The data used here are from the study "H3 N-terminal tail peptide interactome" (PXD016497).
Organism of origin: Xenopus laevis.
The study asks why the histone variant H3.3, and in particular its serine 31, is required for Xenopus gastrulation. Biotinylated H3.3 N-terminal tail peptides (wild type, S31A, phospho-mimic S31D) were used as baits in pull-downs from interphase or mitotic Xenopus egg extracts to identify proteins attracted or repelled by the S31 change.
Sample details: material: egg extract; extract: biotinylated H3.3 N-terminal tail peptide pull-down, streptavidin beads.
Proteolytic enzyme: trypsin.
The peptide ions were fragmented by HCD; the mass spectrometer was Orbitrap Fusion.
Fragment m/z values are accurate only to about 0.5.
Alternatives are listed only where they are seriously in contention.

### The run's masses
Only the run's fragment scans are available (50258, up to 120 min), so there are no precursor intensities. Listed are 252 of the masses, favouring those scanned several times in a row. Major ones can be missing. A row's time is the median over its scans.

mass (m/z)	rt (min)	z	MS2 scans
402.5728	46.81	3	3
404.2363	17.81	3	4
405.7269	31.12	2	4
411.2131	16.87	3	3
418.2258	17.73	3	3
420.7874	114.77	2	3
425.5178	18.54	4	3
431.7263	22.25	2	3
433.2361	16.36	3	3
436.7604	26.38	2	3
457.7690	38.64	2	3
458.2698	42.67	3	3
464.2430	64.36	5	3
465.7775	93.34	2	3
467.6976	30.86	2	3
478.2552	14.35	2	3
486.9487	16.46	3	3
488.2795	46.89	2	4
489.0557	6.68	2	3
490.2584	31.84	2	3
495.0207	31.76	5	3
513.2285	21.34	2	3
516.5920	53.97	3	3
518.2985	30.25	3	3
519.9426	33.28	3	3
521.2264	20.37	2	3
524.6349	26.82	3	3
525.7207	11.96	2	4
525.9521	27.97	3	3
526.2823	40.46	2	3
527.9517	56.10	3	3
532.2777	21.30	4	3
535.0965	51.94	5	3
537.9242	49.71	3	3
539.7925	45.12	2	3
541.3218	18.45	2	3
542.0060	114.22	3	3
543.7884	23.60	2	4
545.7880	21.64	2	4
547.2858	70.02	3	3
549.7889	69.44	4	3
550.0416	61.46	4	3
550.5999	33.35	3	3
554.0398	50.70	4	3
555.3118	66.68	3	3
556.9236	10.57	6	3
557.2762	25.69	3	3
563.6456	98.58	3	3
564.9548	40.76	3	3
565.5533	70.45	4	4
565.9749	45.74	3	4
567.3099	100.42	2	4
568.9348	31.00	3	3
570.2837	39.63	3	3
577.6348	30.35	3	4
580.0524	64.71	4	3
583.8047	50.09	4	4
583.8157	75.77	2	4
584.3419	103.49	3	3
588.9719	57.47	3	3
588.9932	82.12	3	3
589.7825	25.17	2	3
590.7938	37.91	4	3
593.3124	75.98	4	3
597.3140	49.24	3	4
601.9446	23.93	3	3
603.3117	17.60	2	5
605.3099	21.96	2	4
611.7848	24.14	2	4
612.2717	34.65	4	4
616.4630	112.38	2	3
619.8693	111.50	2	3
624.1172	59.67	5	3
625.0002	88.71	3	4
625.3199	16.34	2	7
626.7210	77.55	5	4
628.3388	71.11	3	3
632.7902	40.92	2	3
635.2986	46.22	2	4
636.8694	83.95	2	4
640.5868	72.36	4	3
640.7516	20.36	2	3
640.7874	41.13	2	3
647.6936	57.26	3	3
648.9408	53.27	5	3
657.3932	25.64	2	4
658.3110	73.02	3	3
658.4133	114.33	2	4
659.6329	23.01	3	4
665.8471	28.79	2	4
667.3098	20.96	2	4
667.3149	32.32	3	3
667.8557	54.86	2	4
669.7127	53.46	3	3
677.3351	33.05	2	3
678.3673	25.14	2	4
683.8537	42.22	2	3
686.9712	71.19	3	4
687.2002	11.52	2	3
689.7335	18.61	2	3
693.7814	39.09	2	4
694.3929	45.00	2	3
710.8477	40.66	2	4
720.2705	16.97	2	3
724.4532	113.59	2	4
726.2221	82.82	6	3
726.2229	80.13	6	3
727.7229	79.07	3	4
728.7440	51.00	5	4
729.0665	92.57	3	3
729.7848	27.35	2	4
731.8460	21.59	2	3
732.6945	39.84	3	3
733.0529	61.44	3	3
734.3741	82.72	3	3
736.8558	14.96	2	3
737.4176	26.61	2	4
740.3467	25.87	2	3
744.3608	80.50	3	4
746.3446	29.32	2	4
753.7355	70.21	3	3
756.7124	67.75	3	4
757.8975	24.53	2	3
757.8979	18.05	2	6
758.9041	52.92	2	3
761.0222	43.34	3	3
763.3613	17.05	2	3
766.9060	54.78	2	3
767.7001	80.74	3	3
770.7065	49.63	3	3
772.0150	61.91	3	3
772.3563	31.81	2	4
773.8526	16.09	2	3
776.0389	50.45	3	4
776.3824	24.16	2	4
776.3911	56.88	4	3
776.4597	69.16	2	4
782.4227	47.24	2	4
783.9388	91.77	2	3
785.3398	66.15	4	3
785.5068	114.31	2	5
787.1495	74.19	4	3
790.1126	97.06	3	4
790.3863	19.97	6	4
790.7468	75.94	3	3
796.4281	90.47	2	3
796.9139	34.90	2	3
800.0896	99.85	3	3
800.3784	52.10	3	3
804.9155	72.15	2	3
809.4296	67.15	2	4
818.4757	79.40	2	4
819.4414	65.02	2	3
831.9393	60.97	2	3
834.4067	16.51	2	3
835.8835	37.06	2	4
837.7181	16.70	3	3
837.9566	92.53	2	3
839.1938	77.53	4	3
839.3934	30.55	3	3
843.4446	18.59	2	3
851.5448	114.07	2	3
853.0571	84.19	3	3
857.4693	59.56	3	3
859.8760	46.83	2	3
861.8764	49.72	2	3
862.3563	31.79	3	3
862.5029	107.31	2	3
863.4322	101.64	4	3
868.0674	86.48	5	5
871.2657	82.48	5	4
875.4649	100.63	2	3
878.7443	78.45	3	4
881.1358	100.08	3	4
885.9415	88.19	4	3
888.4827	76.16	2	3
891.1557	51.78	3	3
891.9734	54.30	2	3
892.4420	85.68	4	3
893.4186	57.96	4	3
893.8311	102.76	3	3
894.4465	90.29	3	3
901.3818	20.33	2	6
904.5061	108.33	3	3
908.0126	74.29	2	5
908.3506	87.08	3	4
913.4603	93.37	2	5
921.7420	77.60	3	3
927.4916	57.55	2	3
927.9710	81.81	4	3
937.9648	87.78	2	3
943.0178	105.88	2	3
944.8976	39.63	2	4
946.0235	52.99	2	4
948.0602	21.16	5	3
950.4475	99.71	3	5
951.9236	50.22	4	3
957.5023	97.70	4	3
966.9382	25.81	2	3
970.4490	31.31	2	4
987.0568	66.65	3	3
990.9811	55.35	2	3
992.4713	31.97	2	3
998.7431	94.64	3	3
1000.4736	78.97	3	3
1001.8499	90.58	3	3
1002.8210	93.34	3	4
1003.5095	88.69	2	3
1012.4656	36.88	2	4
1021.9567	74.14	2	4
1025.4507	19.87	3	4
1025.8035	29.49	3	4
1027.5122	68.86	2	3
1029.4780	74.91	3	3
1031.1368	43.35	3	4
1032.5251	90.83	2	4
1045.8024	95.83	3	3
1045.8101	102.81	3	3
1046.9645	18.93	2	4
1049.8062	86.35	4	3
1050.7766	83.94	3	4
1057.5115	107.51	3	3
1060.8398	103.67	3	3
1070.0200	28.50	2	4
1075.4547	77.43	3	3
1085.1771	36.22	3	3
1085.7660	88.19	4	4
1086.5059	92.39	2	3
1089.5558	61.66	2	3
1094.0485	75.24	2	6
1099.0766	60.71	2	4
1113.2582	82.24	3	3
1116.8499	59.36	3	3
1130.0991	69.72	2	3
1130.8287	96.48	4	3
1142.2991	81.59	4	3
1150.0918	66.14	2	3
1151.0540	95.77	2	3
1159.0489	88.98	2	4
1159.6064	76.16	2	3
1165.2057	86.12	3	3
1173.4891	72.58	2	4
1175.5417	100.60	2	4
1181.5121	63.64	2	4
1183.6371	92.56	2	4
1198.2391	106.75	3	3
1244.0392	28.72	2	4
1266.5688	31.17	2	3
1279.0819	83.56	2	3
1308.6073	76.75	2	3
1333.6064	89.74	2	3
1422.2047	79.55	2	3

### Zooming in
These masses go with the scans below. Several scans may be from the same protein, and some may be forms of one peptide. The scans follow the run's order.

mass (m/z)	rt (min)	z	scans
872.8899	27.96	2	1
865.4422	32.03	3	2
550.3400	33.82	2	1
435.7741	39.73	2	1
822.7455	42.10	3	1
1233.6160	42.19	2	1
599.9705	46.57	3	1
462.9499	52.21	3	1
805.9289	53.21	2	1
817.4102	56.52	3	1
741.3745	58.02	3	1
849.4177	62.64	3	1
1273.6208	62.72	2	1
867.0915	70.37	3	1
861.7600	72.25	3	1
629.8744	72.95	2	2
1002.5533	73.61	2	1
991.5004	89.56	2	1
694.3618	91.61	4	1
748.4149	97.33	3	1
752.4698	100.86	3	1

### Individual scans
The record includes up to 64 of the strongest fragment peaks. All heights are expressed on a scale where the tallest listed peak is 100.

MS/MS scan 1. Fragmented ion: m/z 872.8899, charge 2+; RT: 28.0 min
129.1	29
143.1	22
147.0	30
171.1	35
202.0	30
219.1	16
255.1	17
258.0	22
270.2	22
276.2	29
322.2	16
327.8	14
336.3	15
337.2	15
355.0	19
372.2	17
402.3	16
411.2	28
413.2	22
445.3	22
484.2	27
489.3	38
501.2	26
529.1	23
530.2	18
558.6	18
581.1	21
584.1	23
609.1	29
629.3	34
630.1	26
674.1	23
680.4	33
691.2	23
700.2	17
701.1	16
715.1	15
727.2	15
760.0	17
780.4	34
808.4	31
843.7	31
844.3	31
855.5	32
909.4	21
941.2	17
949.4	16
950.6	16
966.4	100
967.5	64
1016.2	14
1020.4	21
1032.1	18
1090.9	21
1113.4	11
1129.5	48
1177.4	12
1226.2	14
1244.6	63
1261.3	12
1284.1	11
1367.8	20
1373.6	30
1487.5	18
Matched peaks: 143.1 is a2, 171.1 is b2, 258.0 is b3, 276.2 is y2, 355.0 is b4-NH3, 372.2 is b4, 484.2 is b5-NH3, 489.3 is y4, 501.2 is b5, 780.4 is y6, 909.4 is y7, 949.4 is y8-NH3, 966.4 is y8, 967.5 is y8 M+1, 1129.5 is y9, 1244.6 is y10, 1373.6 is y11
Peptide: AVSNEDYGEYQNVTR
Chance of being right: 99%
Next best: none in contention
From: Serine/threonine-protein kinase atr (atr, Q9DE14)

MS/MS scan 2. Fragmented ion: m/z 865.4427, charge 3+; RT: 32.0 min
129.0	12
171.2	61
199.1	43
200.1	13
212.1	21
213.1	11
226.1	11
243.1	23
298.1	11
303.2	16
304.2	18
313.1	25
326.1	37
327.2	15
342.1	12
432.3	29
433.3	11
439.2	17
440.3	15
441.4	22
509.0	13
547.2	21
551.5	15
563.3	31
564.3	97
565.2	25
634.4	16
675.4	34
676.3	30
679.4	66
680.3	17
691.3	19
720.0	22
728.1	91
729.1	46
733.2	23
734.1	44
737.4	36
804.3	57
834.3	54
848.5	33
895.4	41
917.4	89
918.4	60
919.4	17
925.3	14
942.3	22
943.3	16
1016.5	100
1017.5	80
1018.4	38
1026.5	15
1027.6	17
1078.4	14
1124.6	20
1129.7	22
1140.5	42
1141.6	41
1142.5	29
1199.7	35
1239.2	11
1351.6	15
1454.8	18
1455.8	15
Matched peaks: 129.0 is y1-H2O, 171.2 is a2, 199.1 is b2, 303.2 is y2, 313.1 is b3, 432.3 is y3, 433.3 is y3 M+1, 509.0 is y8 2+, 547.2 is y4, 675.4 is y5, 679.4 is y11 2+, 728.1 is y12 2+, 733.2 is b14 2+, 804.3 is y6, 917.4 is y7, 918.4 is y7 M+1, 1016.5 is y8, 1017.5 is y8 M+1, 1129.7 is y9, 1140.5 is b11, 1239.2 is y22-H2O 2+, 1351.6 is b13, 1454.8 is y12, 1455.8 is y12 M+1
Peptide: VVNQGNGKDLDPNNIVLEQDERK
Chance of being right: 99%
Next best: none in contention
From: Zinc finger CCHC domain-containing protein 17 (zcchc17.L, A0A1L8HE75)

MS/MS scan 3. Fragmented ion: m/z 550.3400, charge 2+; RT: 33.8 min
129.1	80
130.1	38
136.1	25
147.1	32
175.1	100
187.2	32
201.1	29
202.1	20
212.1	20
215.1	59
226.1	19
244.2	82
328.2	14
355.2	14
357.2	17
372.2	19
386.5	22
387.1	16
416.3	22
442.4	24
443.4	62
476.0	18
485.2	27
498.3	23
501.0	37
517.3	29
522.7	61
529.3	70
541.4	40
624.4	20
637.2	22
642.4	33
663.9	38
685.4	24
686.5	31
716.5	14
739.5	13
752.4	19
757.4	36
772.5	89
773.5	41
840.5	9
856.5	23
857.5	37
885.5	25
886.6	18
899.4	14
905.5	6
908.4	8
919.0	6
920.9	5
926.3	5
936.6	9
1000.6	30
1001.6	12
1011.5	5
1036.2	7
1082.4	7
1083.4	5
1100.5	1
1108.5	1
Matched peaks: 129.1 is y1-H2O, 147.1 is y1, 187.2 is a2, 215.1 is b2, 226.1 is y2-H2O, 244.2 is y2, 328.2 is b3, 357.2 is y3, 372.2 is b7 2+, 443.4 is y8 2+, 485.2 is y4, 498.3 is b5-H2O, 501.0 is y9 2+, 541.4 is prec-H2O 2+, 685.4 is y6, 772.5 is y7, 773.5 is y7 M+1, 856.5 is b8, 885.5 is y8, 886.6 is y8 M+1, 936.6 is b9-NH3, 1000.6 is y9, 1001.6 is y9 M+1
Peptide: VDISTVKIPK
Chance of being right: 99%
Next best: none in contention
From: 60S ribosomal protein L6 (rpl6.S, A0A8J0TXA4)

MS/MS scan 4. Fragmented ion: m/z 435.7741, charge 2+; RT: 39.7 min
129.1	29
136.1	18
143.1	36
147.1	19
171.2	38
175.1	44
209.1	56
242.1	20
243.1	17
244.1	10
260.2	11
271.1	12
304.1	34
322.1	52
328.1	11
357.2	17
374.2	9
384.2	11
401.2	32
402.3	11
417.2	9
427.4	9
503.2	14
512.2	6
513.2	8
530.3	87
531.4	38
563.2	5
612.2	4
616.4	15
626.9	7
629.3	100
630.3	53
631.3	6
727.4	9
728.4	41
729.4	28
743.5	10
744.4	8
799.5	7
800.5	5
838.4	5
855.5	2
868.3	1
Matched peaks: 143.1 is b2, 175.1 is y1, 242.1 is b3, 271.1 is y2-NH3, 384.2 is y3-NH3, 401.2 is y3, 402.3 is y3 M+1, 512.2 is y4-H2O, 513.2 is y4-NH3, 530.3 is y4, 531.4 is y4 M+1, 612.2 is y5-NH3, 629.3 is y5, 630.3 is y5 M+1, 728.4 is y6, 799.5 is y7
Peptide: AAVVEILR
Chance of being right: 99%
Next best: none in contention
From: E1 ubiquitin-activating enzyme (uba1a, Q801S7)

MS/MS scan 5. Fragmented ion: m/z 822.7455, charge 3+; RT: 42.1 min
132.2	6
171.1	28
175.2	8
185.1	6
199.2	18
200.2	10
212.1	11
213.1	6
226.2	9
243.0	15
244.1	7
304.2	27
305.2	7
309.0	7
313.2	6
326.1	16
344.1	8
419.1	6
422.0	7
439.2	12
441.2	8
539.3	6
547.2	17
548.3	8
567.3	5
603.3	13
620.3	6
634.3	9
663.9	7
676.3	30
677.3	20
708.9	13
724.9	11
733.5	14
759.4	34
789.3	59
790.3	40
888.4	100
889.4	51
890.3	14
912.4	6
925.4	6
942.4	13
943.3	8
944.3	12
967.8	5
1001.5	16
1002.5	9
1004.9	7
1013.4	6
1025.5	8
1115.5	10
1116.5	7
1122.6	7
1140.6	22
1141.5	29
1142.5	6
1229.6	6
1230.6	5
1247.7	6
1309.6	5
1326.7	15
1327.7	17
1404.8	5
Against scan 2, this peptide measures about 128.09 Da lighter. Recurring here: scan 2's b2, b3, b11 and b14 2+. Moved by the same mass: that scan's y2 to 175.2 (y1 here), y3 to 304.2 (y2 here), y4 to 419.1 (y3 here), y5 to 547.2 (y4 here), y6 to 676.3 (y5 here).
Matched peaks: 171.1 is a2, 175.2 is y1, 199.2 is b2, 304.2 is y2, 313.2 is b3, 419.1 is y3, 441.2 is b4, 547.2 is y4, 548.3 is y4 M+1, 663.9 is y11 2+, 676.3 is y5, 733.5 is b14 2+, 789.3 is y6, 888.4 is y7, 889.4 is y7 M+1, 912.4 is b9, 1001.5 is y8, 1002.5 is y8 M+1, 1013.4 is y18 2+, 1025.5 is b10, 1115.5 is y9, 1116.5 is y9 M+1, 1122.6 is b11-H2O, 1140.6 is b11, 1229.6 is y10, 1326.7 is y11
Peptide: VVNQGNGKDLDPNNIVLEQDER
Chance of being right: 99%
Next best: none in contention
From: Zinc finger CCHC domain-containing protein 17 (zcchc17.L, A0A1L8HE75)

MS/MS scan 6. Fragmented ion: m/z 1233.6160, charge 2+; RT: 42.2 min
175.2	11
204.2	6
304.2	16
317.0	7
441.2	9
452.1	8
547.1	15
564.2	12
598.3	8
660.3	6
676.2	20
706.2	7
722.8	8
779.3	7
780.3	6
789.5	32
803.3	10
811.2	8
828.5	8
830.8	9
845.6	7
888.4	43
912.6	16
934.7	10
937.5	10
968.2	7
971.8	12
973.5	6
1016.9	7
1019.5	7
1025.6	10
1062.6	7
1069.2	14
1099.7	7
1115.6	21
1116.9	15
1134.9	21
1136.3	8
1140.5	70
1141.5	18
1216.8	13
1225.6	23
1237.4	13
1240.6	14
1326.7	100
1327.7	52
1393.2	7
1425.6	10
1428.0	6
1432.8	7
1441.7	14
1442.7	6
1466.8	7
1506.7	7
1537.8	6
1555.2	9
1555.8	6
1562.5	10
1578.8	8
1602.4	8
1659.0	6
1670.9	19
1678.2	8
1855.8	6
The same neutral mass as scan 5, at another charge and at about the same time. Recurring here: that scan's y1, y2, y4, y5, y6, y7, y9 and y11.
Matched peaks: 175.2 is y1, 304.2 is y2, 441.2 is b4, 547.1 is y4, 676.2 is y5, 779.3 is b8-H2O, 789.5 is y6, 888.4 is y7, 912.6 is b9, 1025.6 is b10, 1115.6 is y9, 1134.9 is y20 2+, 1140.5 is b11, 1141.5 is b11 M+1, 1237.4 is b12, 1326.7 is y11, 1327.7 is y11 M+1, 1441.7 is y12, 1442.7 is y12 M+1, 1537.8 is y13-NH3, 1578.8 is b15
Peptide: VVNQGNGKDLDPNNIVLEQDER
Chance of being right: 99%
Next best: none in contention
From: Zinc finger CCHC domain-containing protein 17 (zcchc17.L, A0A1L8HE75)

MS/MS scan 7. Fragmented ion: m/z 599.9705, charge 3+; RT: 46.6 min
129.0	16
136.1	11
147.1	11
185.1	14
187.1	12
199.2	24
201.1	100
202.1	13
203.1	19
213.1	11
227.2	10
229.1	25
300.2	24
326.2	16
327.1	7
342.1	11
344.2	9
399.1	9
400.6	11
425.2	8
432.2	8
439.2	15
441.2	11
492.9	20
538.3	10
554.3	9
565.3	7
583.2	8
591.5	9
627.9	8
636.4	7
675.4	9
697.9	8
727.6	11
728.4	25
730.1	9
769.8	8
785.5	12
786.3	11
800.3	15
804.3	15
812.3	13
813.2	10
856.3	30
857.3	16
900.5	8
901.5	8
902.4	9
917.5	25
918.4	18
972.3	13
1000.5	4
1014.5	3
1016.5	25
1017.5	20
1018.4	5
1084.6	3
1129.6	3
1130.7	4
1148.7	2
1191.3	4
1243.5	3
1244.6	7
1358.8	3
Against scan 2, this peptide measures about 796.42 Da lighter. Recurring here: that scan's y3, y5, y6, y7, y8 and y9. Shifted by that mass: scan 2's b11 to 344.2 (b3 here).
Matched peaks: 129.0 is y1-H2O, 147.1 is y1, 201.1 is a2, 229.1 is b2, 326.2 is b3-H2O, 344.2 is b3, 432.2 is y3, 441.2 is b4 or b8 2+, 538.3 is b5-NH3, 565.3 is y9 2+, 675.4 is y5, 785.5 is y13 2+, 804.3 is y6, 900.5 is y7-NH3, 917.5 is y7, 918.4 is y7 M+1, 1016.5 is y8, 1017.5 is y8 M+1, 1129.6 is y9, 1243.5 is y10
Peptide: DLDPNNIVLEQDERK
Chance of being right: 99%
Next best: none in contention
From: Zinc finger CCHC domain-containing protein 17 (zcchc17.L, A0A1L8HE75)

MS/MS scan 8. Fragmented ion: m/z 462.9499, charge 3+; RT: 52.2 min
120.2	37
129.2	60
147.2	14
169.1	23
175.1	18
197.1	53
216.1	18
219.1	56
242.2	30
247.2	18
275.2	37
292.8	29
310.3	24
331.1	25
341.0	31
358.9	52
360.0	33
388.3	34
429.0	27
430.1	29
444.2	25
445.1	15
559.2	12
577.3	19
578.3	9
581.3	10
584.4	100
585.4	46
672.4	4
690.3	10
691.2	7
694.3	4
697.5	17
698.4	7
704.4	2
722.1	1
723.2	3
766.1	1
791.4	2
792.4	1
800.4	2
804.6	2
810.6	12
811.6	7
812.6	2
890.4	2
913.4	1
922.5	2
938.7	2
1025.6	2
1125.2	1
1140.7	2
Matched peaks: 120.2 is immonium F, 129.2 is y1-H2O, 147.2 is y1, 219.1 is a2, 247.2 is b2, 275.2 is y2, 292.8 is y5 2+, 388.3 is y3, 559.2 is b5-H2O, 577.3 is b5, 578.3 is b5 M+1, 584.4 is y5, 585.4 is y5 M+1, 672.4 is b6-H2O, 690.3 is b6, 697.5 is y6, 698.4 is y6 M+1, 810.6 is y7, 811.6 is y7 M+1, 938.7 is y8, 1025.6 is y9, 1140.7 is y10
Peptide: FVDSQLLPVIKK
Chance of being right: 99%
Next best: none in contention
From: a variant or close relative of 60S ribosomal protein L6 (rpl6.S, A0A8J0TXA4)

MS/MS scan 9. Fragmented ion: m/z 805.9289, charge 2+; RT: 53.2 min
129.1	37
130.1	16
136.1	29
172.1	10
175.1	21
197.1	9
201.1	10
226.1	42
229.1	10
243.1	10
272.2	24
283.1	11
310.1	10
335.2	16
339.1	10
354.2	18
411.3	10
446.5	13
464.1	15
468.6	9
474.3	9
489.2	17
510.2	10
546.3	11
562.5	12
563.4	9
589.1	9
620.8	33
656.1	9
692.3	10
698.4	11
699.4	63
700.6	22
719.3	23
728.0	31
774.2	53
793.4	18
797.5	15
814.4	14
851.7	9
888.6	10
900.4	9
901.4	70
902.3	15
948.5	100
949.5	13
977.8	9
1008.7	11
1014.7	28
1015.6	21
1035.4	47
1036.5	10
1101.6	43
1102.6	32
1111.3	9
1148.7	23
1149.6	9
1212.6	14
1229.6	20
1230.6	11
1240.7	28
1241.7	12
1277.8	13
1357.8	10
Matched peaks: 129.1 is a2, 175.1 is y1, 226.1 is a3, 354.2 is a4, 489.2 is y5, 510.2 is b5, 692.3 is b7-H2O, 699.4 is y7, 700.6 is y7 M+1, 728.0 is y14 2+, 814.4 is y8, 901.4 is y9, 902.3 is y9 M+1, 1014.7 is y10, 1015.6 is y10 M+1, 1101.6 is y11, 1102.6 is y11 M+1, 1212.6 is y12-NH3, 1229.6 is y12, 1230.6 is y12 M+1
Peptide: VGPQQSISDPLGSGLR
Chance of being right: 99%
Next best: none in contention
From: MGC78967 protein (rab2b.S, Q6GR63)

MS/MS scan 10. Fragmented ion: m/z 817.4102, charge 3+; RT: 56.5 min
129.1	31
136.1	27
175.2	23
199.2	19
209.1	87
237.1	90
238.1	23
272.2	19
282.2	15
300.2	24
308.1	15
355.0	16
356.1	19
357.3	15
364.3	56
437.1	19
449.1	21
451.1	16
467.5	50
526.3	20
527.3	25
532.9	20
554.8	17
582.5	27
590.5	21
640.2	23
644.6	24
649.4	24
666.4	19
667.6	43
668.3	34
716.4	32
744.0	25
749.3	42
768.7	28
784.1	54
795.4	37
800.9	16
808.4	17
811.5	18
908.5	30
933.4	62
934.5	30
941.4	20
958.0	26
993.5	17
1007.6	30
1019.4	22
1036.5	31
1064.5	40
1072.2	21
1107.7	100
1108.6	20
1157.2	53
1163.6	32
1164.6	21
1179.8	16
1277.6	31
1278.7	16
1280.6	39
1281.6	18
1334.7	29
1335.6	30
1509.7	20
Matched peaks: 136.1 is immonium Y, 175.2 is y1, 209.1 is a2, 237.1 is b2, 308.1 is b3, 437.1 is b4, 649.4 is b6, 666.4 is y5, 795.4 is y6, 811.5 is prec-H2O 3+, 908.5 is y7, 941.4 is b8, 958.0 is y15 2+, 1007.6 is y16 2+, 1019.4 is y8-NH3, 1036.5 is y8, 1072.2 is y17 2+, 1107.7 is y18 2+, 1157.2 is y19 2+, 1280.6 is y10, 1281.6 is y10 M+1, 1509.7 is y12
Peptide: HVAEVLEYTKDEQLESLYQR
Chance of being right: 99%
Next best: none in contention
From: a variant or close relative of Eukaryotic translation initiation factor 2 subunit 1 (eif2s1, Q7ZTK4)

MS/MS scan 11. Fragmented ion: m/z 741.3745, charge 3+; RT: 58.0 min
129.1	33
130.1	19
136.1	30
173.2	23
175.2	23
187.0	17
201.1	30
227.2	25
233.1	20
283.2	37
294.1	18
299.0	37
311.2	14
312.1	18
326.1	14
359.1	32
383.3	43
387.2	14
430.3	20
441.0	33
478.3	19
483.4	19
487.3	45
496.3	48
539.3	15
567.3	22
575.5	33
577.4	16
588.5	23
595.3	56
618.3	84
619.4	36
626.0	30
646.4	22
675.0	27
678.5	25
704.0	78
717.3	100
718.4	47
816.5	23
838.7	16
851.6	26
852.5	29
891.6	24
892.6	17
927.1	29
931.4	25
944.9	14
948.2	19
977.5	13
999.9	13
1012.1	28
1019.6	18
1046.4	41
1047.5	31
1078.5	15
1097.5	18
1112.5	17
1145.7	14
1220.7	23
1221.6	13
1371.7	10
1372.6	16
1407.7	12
Matched peaks: 136.1 is immonium Y, 175.2 is y1, 283.2 is a2, 311.2 is b2, 359.1 is y6 2+, 487.3 is y4, 539.3 is b8 2+, 595.3 is y15 3+, 618.3 is y5, 619.4 is y5 M+1, 646.4 is b10 2+, 704.0 is b11 2+, 717.3 is y6, 718.4 is y6 M+1, 816.5 is y7, 931.4 is y8 or b7-NH3, 1046.4 is y9, 1047.5 is y9 M+1, 1371.7 is y12
Peptide: FYQHKFPEVDDVVMVNVR
Chance of being right: 99%
Next best: none in contention
From: Eukaryotic translation initiation factor 2 subunit 1 (eif2s1, Q7ZTK4)

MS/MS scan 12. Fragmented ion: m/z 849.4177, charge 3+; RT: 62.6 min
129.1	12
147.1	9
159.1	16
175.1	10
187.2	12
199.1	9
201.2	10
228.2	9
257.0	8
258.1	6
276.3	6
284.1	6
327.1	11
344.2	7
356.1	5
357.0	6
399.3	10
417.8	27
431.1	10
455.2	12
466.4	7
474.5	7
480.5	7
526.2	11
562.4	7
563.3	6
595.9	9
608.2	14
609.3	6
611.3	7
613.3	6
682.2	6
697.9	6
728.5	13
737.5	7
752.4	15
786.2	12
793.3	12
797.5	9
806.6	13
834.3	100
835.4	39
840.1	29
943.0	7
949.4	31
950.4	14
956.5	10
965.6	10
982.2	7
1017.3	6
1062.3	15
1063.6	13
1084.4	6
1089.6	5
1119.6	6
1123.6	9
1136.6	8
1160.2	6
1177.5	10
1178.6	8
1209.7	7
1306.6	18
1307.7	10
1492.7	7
Matched peaks: 175.1 is y1, 199.1 is b2, 228.2 is b4 2+, 257.0 is y2-NH3, 276.3 is y4 2+, 327.1 is b3, 417.8 is y7 2+, 455.2 is b4, 526.2 is b5, 562.4 is b12-H2O 2+, 608.2 is y5, 609.3 is y5 M+1, 613.3 is b6, 682.2 is b7-H2O, 737.5 is y6, 834.3 is y7, 835.4 is y7 M+1, 949.4 is y8, 950.4 is y8 M+1, 1062.3 is y9, 1177.5 is y10, 1178.6 is y10 M+1, 1306.6 is y11, 1307.7 is y11 M+1, 1492.7 is y13
Peptide: VVQQASSTGPVSVEDIDPEGNYVR
Chance of being right: 99%
Next best: none in contention
From: Lamin-B3 (lmnb3.L, P10999)

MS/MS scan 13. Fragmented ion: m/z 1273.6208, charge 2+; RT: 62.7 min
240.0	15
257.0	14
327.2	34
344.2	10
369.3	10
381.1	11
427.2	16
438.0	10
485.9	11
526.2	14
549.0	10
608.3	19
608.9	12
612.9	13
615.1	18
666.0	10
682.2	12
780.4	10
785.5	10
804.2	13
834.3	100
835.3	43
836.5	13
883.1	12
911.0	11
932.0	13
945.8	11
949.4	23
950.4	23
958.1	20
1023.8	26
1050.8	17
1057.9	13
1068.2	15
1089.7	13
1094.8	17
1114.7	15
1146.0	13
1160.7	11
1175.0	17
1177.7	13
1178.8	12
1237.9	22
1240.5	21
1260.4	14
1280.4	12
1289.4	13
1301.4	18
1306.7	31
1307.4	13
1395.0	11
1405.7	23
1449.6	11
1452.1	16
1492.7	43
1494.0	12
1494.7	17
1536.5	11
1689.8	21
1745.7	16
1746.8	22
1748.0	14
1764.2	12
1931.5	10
Same neutral mass as scan 12, at another charge and at about the same time. The peaks in common include scan 12's b3, b5, y5, y7, y8, y10, y11 and y13.
Matched peaks: 257.0 is y2-NH3, 327.2 is b3, 427.2 is a4, 438.0 is b4-NH3, 526.2 is b5, 608.3 is y5, 682.2 is b7-H2O, 834.3 is y7, 835.3 is y7 M+1, 949.4 is y8, 1177.7 is y10, 1178.8 is y10 M+1, 1240.5 is b13, 1306.7 is y11, 1405.7 is y12, 1492.7 is y13, 1745.7 is y16
Peptide: VVQQASSTGPVSVEDIDPEGNYVR
Chance of being right: 99%
Next best: none in contention
From: Lamin-B3 (lmnb3.L, P10999)

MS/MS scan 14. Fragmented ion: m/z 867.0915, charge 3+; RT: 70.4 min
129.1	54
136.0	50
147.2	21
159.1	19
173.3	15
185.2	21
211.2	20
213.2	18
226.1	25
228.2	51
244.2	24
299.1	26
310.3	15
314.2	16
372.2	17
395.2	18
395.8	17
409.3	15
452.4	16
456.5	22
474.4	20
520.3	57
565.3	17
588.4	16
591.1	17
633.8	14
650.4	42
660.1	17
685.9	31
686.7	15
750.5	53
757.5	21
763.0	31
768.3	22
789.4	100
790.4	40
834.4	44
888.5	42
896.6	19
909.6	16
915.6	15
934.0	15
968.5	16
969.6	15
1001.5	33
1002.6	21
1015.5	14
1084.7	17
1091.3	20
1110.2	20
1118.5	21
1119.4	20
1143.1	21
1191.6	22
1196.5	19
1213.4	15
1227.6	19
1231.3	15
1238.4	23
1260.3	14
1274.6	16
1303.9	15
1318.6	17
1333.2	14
Matched peaks: 129.1 is y1-H2O, 136.0 is immonium Y, 147.2 is y1, 310.3 is y2, 395.2 is y7 2+, 520.3 is y4, 591.1 is y5, 685.9 is b11 2+, 750.5 is b12 2+, 789.4 is y7, 790.4 is y7 M+1, 888.5 is y8, 1001.5 is y9, 1002.6 is y9 M+1, 1118.5 is y19 2+, 1227.6 is b21 2+ or a10, 1238.4 is b10-NH3
Peptide: M[Oxidation]ESQSEYRDIDEVIVPTAPLYK
Chance of being right: 90%
Next best: none in contention
From: MGC81040 protein (MGC81040, Q6NUD5)

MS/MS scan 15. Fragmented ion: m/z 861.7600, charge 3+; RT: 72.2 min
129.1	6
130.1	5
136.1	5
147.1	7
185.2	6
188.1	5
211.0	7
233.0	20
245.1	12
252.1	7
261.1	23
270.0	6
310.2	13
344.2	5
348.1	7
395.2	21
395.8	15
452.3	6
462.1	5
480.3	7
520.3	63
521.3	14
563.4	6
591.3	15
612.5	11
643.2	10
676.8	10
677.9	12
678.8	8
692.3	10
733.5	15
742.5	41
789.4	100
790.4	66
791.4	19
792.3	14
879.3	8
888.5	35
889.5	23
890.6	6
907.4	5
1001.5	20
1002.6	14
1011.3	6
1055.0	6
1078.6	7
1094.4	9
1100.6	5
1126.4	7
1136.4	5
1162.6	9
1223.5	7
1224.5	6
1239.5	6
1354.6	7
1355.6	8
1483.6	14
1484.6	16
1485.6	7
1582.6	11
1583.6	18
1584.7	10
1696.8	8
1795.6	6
Compared with scan 14, this peptide measures about 15.99 Da lighter. The peaks in common include scan 14's y1, y2, y4, y5, y7, y7 2+, y8 and y9. Shifted by that mass, divided by the ion's charge: that scan's b11 2+ to 677.9, b12 2+ to 742.5.
Matched peaks: 129.1 is y1-H2O, 136.1 is immonium Y, 147.1 is y1, 233.0 is a2, 261.1 is b2, 310.2 is y2, 348.1 is b3, 395.2 is y7 2+, 520.3 is y4, 521.3 is y4 M+1, 591.3 is y5, 677.9 is b11 2+, 692.3 is y6, 733.5 is b12-H2O 2+, 742.5 is b12 2+, 789.4 is y7, 790.4 is y7 M+1, 888.5 is y8, 889.5 is y8 M+1, 1001.5 is y9, 1002.6 is y9 M+1, 1100.6 is y10, 1126.4 is b9, 1239.5 is b10, 1354.6 is b11, 1483.6 is b12, 1484.6 is b12 M+1, 1582.6 is b13
Peptide: MESQSEYRDIDEVIVPTAPLYK
Chance of being right: 99%
Next best: none in contention
From: MGC81040 protein (MGC81040, Q6NUD5)

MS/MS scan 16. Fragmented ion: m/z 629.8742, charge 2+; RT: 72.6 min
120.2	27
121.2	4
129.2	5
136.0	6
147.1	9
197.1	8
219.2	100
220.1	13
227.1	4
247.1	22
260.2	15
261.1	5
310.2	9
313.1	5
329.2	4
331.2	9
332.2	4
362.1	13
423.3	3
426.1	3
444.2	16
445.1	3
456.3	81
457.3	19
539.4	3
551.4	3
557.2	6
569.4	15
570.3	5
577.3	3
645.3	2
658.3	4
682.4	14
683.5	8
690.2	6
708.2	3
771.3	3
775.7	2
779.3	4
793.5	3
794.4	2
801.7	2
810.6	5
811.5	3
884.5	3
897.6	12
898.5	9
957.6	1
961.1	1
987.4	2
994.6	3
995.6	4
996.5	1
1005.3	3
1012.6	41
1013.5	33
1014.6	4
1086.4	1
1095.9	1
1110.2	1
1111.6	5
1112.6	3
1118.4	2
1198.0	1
Compared with scan 8, the neutral mass is about 128.09 Da lighter. Shared peaks include that scan's b2, b5, b6 and y1. Moved by the same mass: that scan's y3 to 260.2 (y2 here), y5 to 456.3 (y4 here), y6 to 569.4 (y5 here), y7 to 682.4 (y6 here), y8 to 810.6 (y7 here).
Matched peaks: 147.1 is y1, 219.2 is a2, 247.1 is b2, 260.2 is y2, 362.1 is b3, 456.3 is y4, 457.3 is y4 M+1, 551.4 is y5-H2O, 569.4 is y5, 570.3 is y5 M+1, 577.3 is b5, 682.4 is y6, 683.5 is y6 M+1, 690.2 is b6, 793.5 is y7-NH3, 794.4 is y7-NH3 M+1, 810.6 is y7, 811.5 is y7 M+1, 897.6 is y8, 898.5 is y8 M+1, 994.6 is y9-H2O, 995.6 is y9-NH3, 996.5 is y9-NH3 M+1, 1012.6 is y9, 1013.5 is y9 M+1, 1111.6 is y10, 1112.6 is b10
Peptide: FVDSQLLPVIK
Chance of being right: 99%
Next best: none in contention
From: a variant or close relative of 60S ribosomal protein L6 (rpl6.S, A0A8J0TXA4)

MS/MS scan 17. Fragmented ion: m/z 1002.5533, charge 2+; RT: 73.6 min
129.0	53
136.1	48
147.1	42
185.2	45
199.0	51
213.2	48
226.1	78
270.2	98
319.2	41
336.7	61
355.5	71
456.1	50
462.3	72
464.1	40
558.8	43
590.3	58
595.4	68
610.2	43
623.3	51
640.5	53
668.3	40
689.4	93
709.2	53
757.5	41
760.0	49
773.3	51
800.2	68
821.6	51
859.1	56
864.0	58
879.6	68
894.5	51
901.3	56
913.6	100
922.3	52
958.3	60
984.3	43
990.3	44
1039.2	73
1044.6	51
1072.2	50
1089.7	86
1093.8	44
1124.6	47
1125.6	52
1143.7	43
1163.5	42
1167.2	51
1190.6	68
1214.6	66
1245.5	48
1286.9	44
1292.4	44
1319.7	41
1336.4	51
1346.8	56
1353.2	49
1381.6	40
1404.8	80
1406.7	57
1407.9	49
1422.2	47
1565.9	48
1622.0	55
Matched peaks: 185.2 is a2, 213.2 is b2, 270.2 is b3, 462.3 is y4, 590.3 is y5, 689.4 is y6, 1089.7 is y10, 1190.6 is y11, 1319.7 is y12, 1406.7 is y13, 1407.9 is y13 M+1, 1622.0 is y16
Peptide: LVGIGGTSETSSIIVQSVTR
Chance of being right: 99%
Next best: none in contention
From: Filamin-B isoform X1 (flnb.L, A0A8J0TYC4)

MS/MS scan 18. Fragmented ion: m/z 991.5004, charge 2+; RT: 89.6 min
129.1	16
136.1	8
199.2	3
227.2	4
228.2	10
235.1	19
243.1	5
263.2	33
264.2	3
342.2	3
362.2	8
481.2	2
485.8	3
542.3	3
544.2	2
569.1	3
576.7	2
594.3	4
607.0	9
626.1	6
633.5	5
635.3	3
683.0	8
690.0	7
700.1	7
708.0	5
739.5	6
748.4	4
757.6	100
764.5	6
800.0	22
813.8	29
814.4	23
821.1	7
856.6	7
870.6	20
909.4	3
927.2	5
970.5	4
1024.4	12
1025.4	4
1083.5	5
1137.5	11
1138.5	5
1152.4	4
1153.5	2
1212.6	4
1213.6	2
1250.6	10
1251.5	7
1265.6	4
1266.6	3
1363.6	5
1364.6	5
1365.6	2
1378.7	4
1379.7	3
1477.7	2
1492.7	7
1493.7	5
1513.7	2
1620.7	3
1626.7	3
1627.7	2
Matched peaks: no ion series assigned
Peptide: no peptide assigned

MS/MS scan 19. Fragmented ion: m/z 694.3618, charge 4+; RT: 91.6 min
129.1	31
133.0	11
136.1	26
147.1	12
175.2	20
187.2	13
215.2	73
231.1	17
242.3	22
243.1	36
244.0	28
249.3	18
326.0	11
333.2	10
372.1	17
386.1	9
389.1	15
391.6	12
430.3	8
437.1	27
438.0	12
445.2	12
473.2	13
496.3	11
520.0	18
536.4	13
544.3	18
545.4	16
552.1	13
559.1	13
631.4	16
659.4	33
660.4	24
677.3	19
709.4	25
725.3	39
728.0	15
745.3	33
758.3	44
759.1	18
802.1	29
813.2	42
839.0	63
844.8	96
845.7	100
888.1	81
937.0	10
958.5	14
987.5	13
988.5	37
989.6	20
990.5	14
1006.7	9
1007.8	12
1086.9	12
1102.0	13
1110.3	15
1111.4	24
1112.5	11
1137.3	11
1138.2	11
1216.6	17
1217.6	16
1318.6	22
Matched peaks: 175.2 is y1, 215.2 is a2, 243.1 is b2, 372.1 is b3, 389.1 is y3, 430.3 is b7 2+, 473.2 is y12 3+, 544.3 is y9 2+, 631.4 is y5, 659.4 is y11 2+, 725.3 is y18 3+, 745.3 is y6, 758.3 is y19 3+, 802.1 is y20 3+, 844.8 is b14 2+ or y21 3+, 888.1 is y22 3+, 958.5 is y16 2+, 988.5 is y8, 989.6 is y8 M+1, 1006.7 is b17-H2O 2+, 1216.6 is y10, 1217.6 is y10 M+1
Peptide: LEEMVTRLEQEVTEVDKNIETLR
Chance of being right: 99%
Next best: none in contention
From: MGC81040 protein (MGC81040, Q6NUD5)

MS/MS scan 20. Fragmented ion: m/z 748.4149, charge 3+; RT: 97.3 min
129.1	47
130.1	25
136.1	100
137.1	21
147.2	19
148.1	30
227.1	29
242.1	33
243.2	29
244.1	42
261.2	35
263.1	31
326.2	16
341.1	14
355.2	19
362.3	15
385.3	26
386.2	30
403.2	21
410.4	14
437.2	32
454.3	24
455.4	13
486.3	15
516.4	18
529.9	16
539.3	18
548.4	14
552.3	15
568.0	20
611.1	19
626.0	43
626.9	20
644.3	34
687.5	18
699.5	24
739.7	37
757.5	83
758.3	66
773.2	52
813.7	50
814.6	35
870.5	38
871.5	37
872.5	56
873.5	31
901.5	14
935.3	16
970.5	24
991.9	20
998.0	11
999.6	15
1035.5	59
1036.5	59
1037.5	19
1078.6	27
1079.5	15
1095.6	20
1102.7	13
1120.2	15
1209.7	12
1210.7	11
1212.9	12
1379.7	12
Matched peaks: 129.1 is y1-H2O, 136.1 is immonium Y, 147.2 is y1, 242.1 is b2, 355.2 is b3, 385.3 is y3-H2O, 386.2 is y3-NH3, 403.2 is y3, 437.2 is b4-NH3 or y7 2+, 454.3 is b4, 516.4 is y4, 539.3 is a5 or b10-H2O 2+, 548.4 is b10 2+, 644.3 is y5, 687.5 is y11-H2O 2+, 773.2 is y6, 872.5 is y7, 873.5 is y7 M+1, 1035.5 is y8, 1078.6 is b10-NH3, 1079.5 is b10-NH3 M+1, 1095.6 is b10
Peptide: QLLVLGEVNELYVEQLQQK
Chance of being right: 99%
Next best: none in contention
From: Hamartin isoform X1 (tsc1.S, A0A8J0TG50)

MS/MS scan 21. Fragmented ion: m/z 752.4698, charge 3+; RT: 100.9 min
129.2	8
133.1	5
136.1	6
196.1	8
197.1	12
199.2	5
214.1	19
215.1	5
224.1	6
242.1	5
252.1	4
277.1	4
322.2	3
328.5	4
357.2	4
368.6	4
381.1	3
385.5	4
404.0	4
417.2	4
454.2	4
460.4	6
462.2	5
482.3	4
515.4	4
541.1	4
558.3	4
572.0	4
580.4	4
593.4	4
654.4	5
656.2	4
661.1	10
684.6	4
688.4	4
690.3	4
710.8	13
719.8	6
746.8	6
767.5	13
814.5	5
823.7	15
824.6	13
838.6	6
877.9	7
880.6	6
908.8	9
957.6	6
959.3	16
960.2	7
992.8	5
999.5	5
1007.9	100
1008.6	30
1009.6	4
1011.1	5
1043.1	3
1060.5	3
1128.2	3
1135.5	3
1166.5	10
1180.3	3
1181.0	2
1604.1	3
Matched peaks: 214.1 is a2, 224.1 is b2-H2O, 242.1 is b2, 322.2 is b3-NH3, 593.4 is b6-NH3, 654.4 is y5, 661.1 is y12 2+, 710.8 is y13 2+, 823.7 is y15 2+, 908.8 is y17 2+, 959.3 is y18 2+, 1007.9 is y19 2+, 1008.6 is a10
Peptide: QLPTGLLLVTGPLAINRIPLR
Chance of being right: 90%
Next best: none in contention
From: 60S ribosomal protein L6 (rpl6.S, A0A8J0TXA4)

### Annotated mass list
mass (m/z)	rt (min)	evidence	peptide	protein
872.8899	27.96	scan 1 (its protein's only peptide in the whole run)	AVSNEDYGEYQNVTR	atr (rests on one peptide)
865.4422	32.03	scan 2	VVNQGNGKDLDPNNIVLEQDERK	zcchc17.L
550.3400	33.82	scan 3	VDISTVKIPK	rpl6.S
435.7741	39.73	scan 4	AAVVEILR	uba1a
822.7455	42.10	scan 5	VVNQGNGKDLDPNNIVLEQDER	zcchc17.L
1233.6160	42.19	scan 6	VVNQGNGKDLDPNNIVLEQDER	zcchc17.L
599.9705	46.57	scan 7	DLDPNNIVLEQDERK	zcchc17.L
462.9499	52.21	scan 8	FVDSQLLPVIKK	a variant or close relative of rpl6.S
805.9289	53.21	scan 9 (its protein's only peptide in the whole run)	VGPQQSISDPLGSGLR	rab2b.S (rests on one peptide)
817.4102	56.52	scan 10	HVAEVLEYTKDEQLESLYQR	a variant or close relative of eif2s1
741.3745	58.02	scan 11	FYQHKFPEVDDVVMVNVR	eif2s1
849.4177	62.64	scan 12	VVQQASSTGPVSVEDIDPEGNYVR	lmnb3.L
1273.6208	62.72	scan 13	VVQQASSTGPVSVEDIDPEGNYVR	lmnb3.L
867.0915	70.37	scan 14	M[Oxidation]ESQSEYRDIDEVIVPTAPLYK	MGC81040 protein (Q6NUD5)
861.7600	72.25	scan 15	MESQSEYRDIDEVIVPTAPLYK	MGC81040 protein (Q6NUD5)
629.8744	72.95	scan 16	FVDSQLLPVIK	a variant or close relative of rpl6.S
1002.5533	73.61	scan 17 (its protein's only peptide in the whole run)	LVGIGGTSETSSIIVQSVTR	flnb.L (rests on one peptide)
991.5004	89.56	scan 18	unknown	-
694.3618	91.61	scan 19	LEEMVTRLEQEVTEVDKNIETLR	MGC81040 protein (Q6NUD5)
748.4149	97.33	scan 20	QLLVLGEVNELYVEQLQQK	tsc1.S
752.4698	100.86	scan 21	QLPTGLLLVTGPLAINRIPLR	rpl6.S

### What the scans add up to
- Scans 2, 5, 6 and 7: 3 peptides of Zinc finger CCHC domain-containing protein 17 (zcchc17.L, A0A1L8HE75). These scans cover residues 81-103 of its 237 residues.
- Scans 3, 8, 16 and 21: 4 peptides of 60S ribosomal protein L6 (rpl6.S, A0A8J0TXA4) or of its close relatives.
- Scans 10 and 11: 2 peptides of Eukaryotic translation initiation factor 2 subunit 1 (eif2s1, Q7ZTK4) or of its close relatives.
- Scans 14, 15 and 19: 2 peptides of MGC81040 protein (MGC81040, Q6NUD5). These scans cover residues 274-296 and 309-330 of its 394 residues.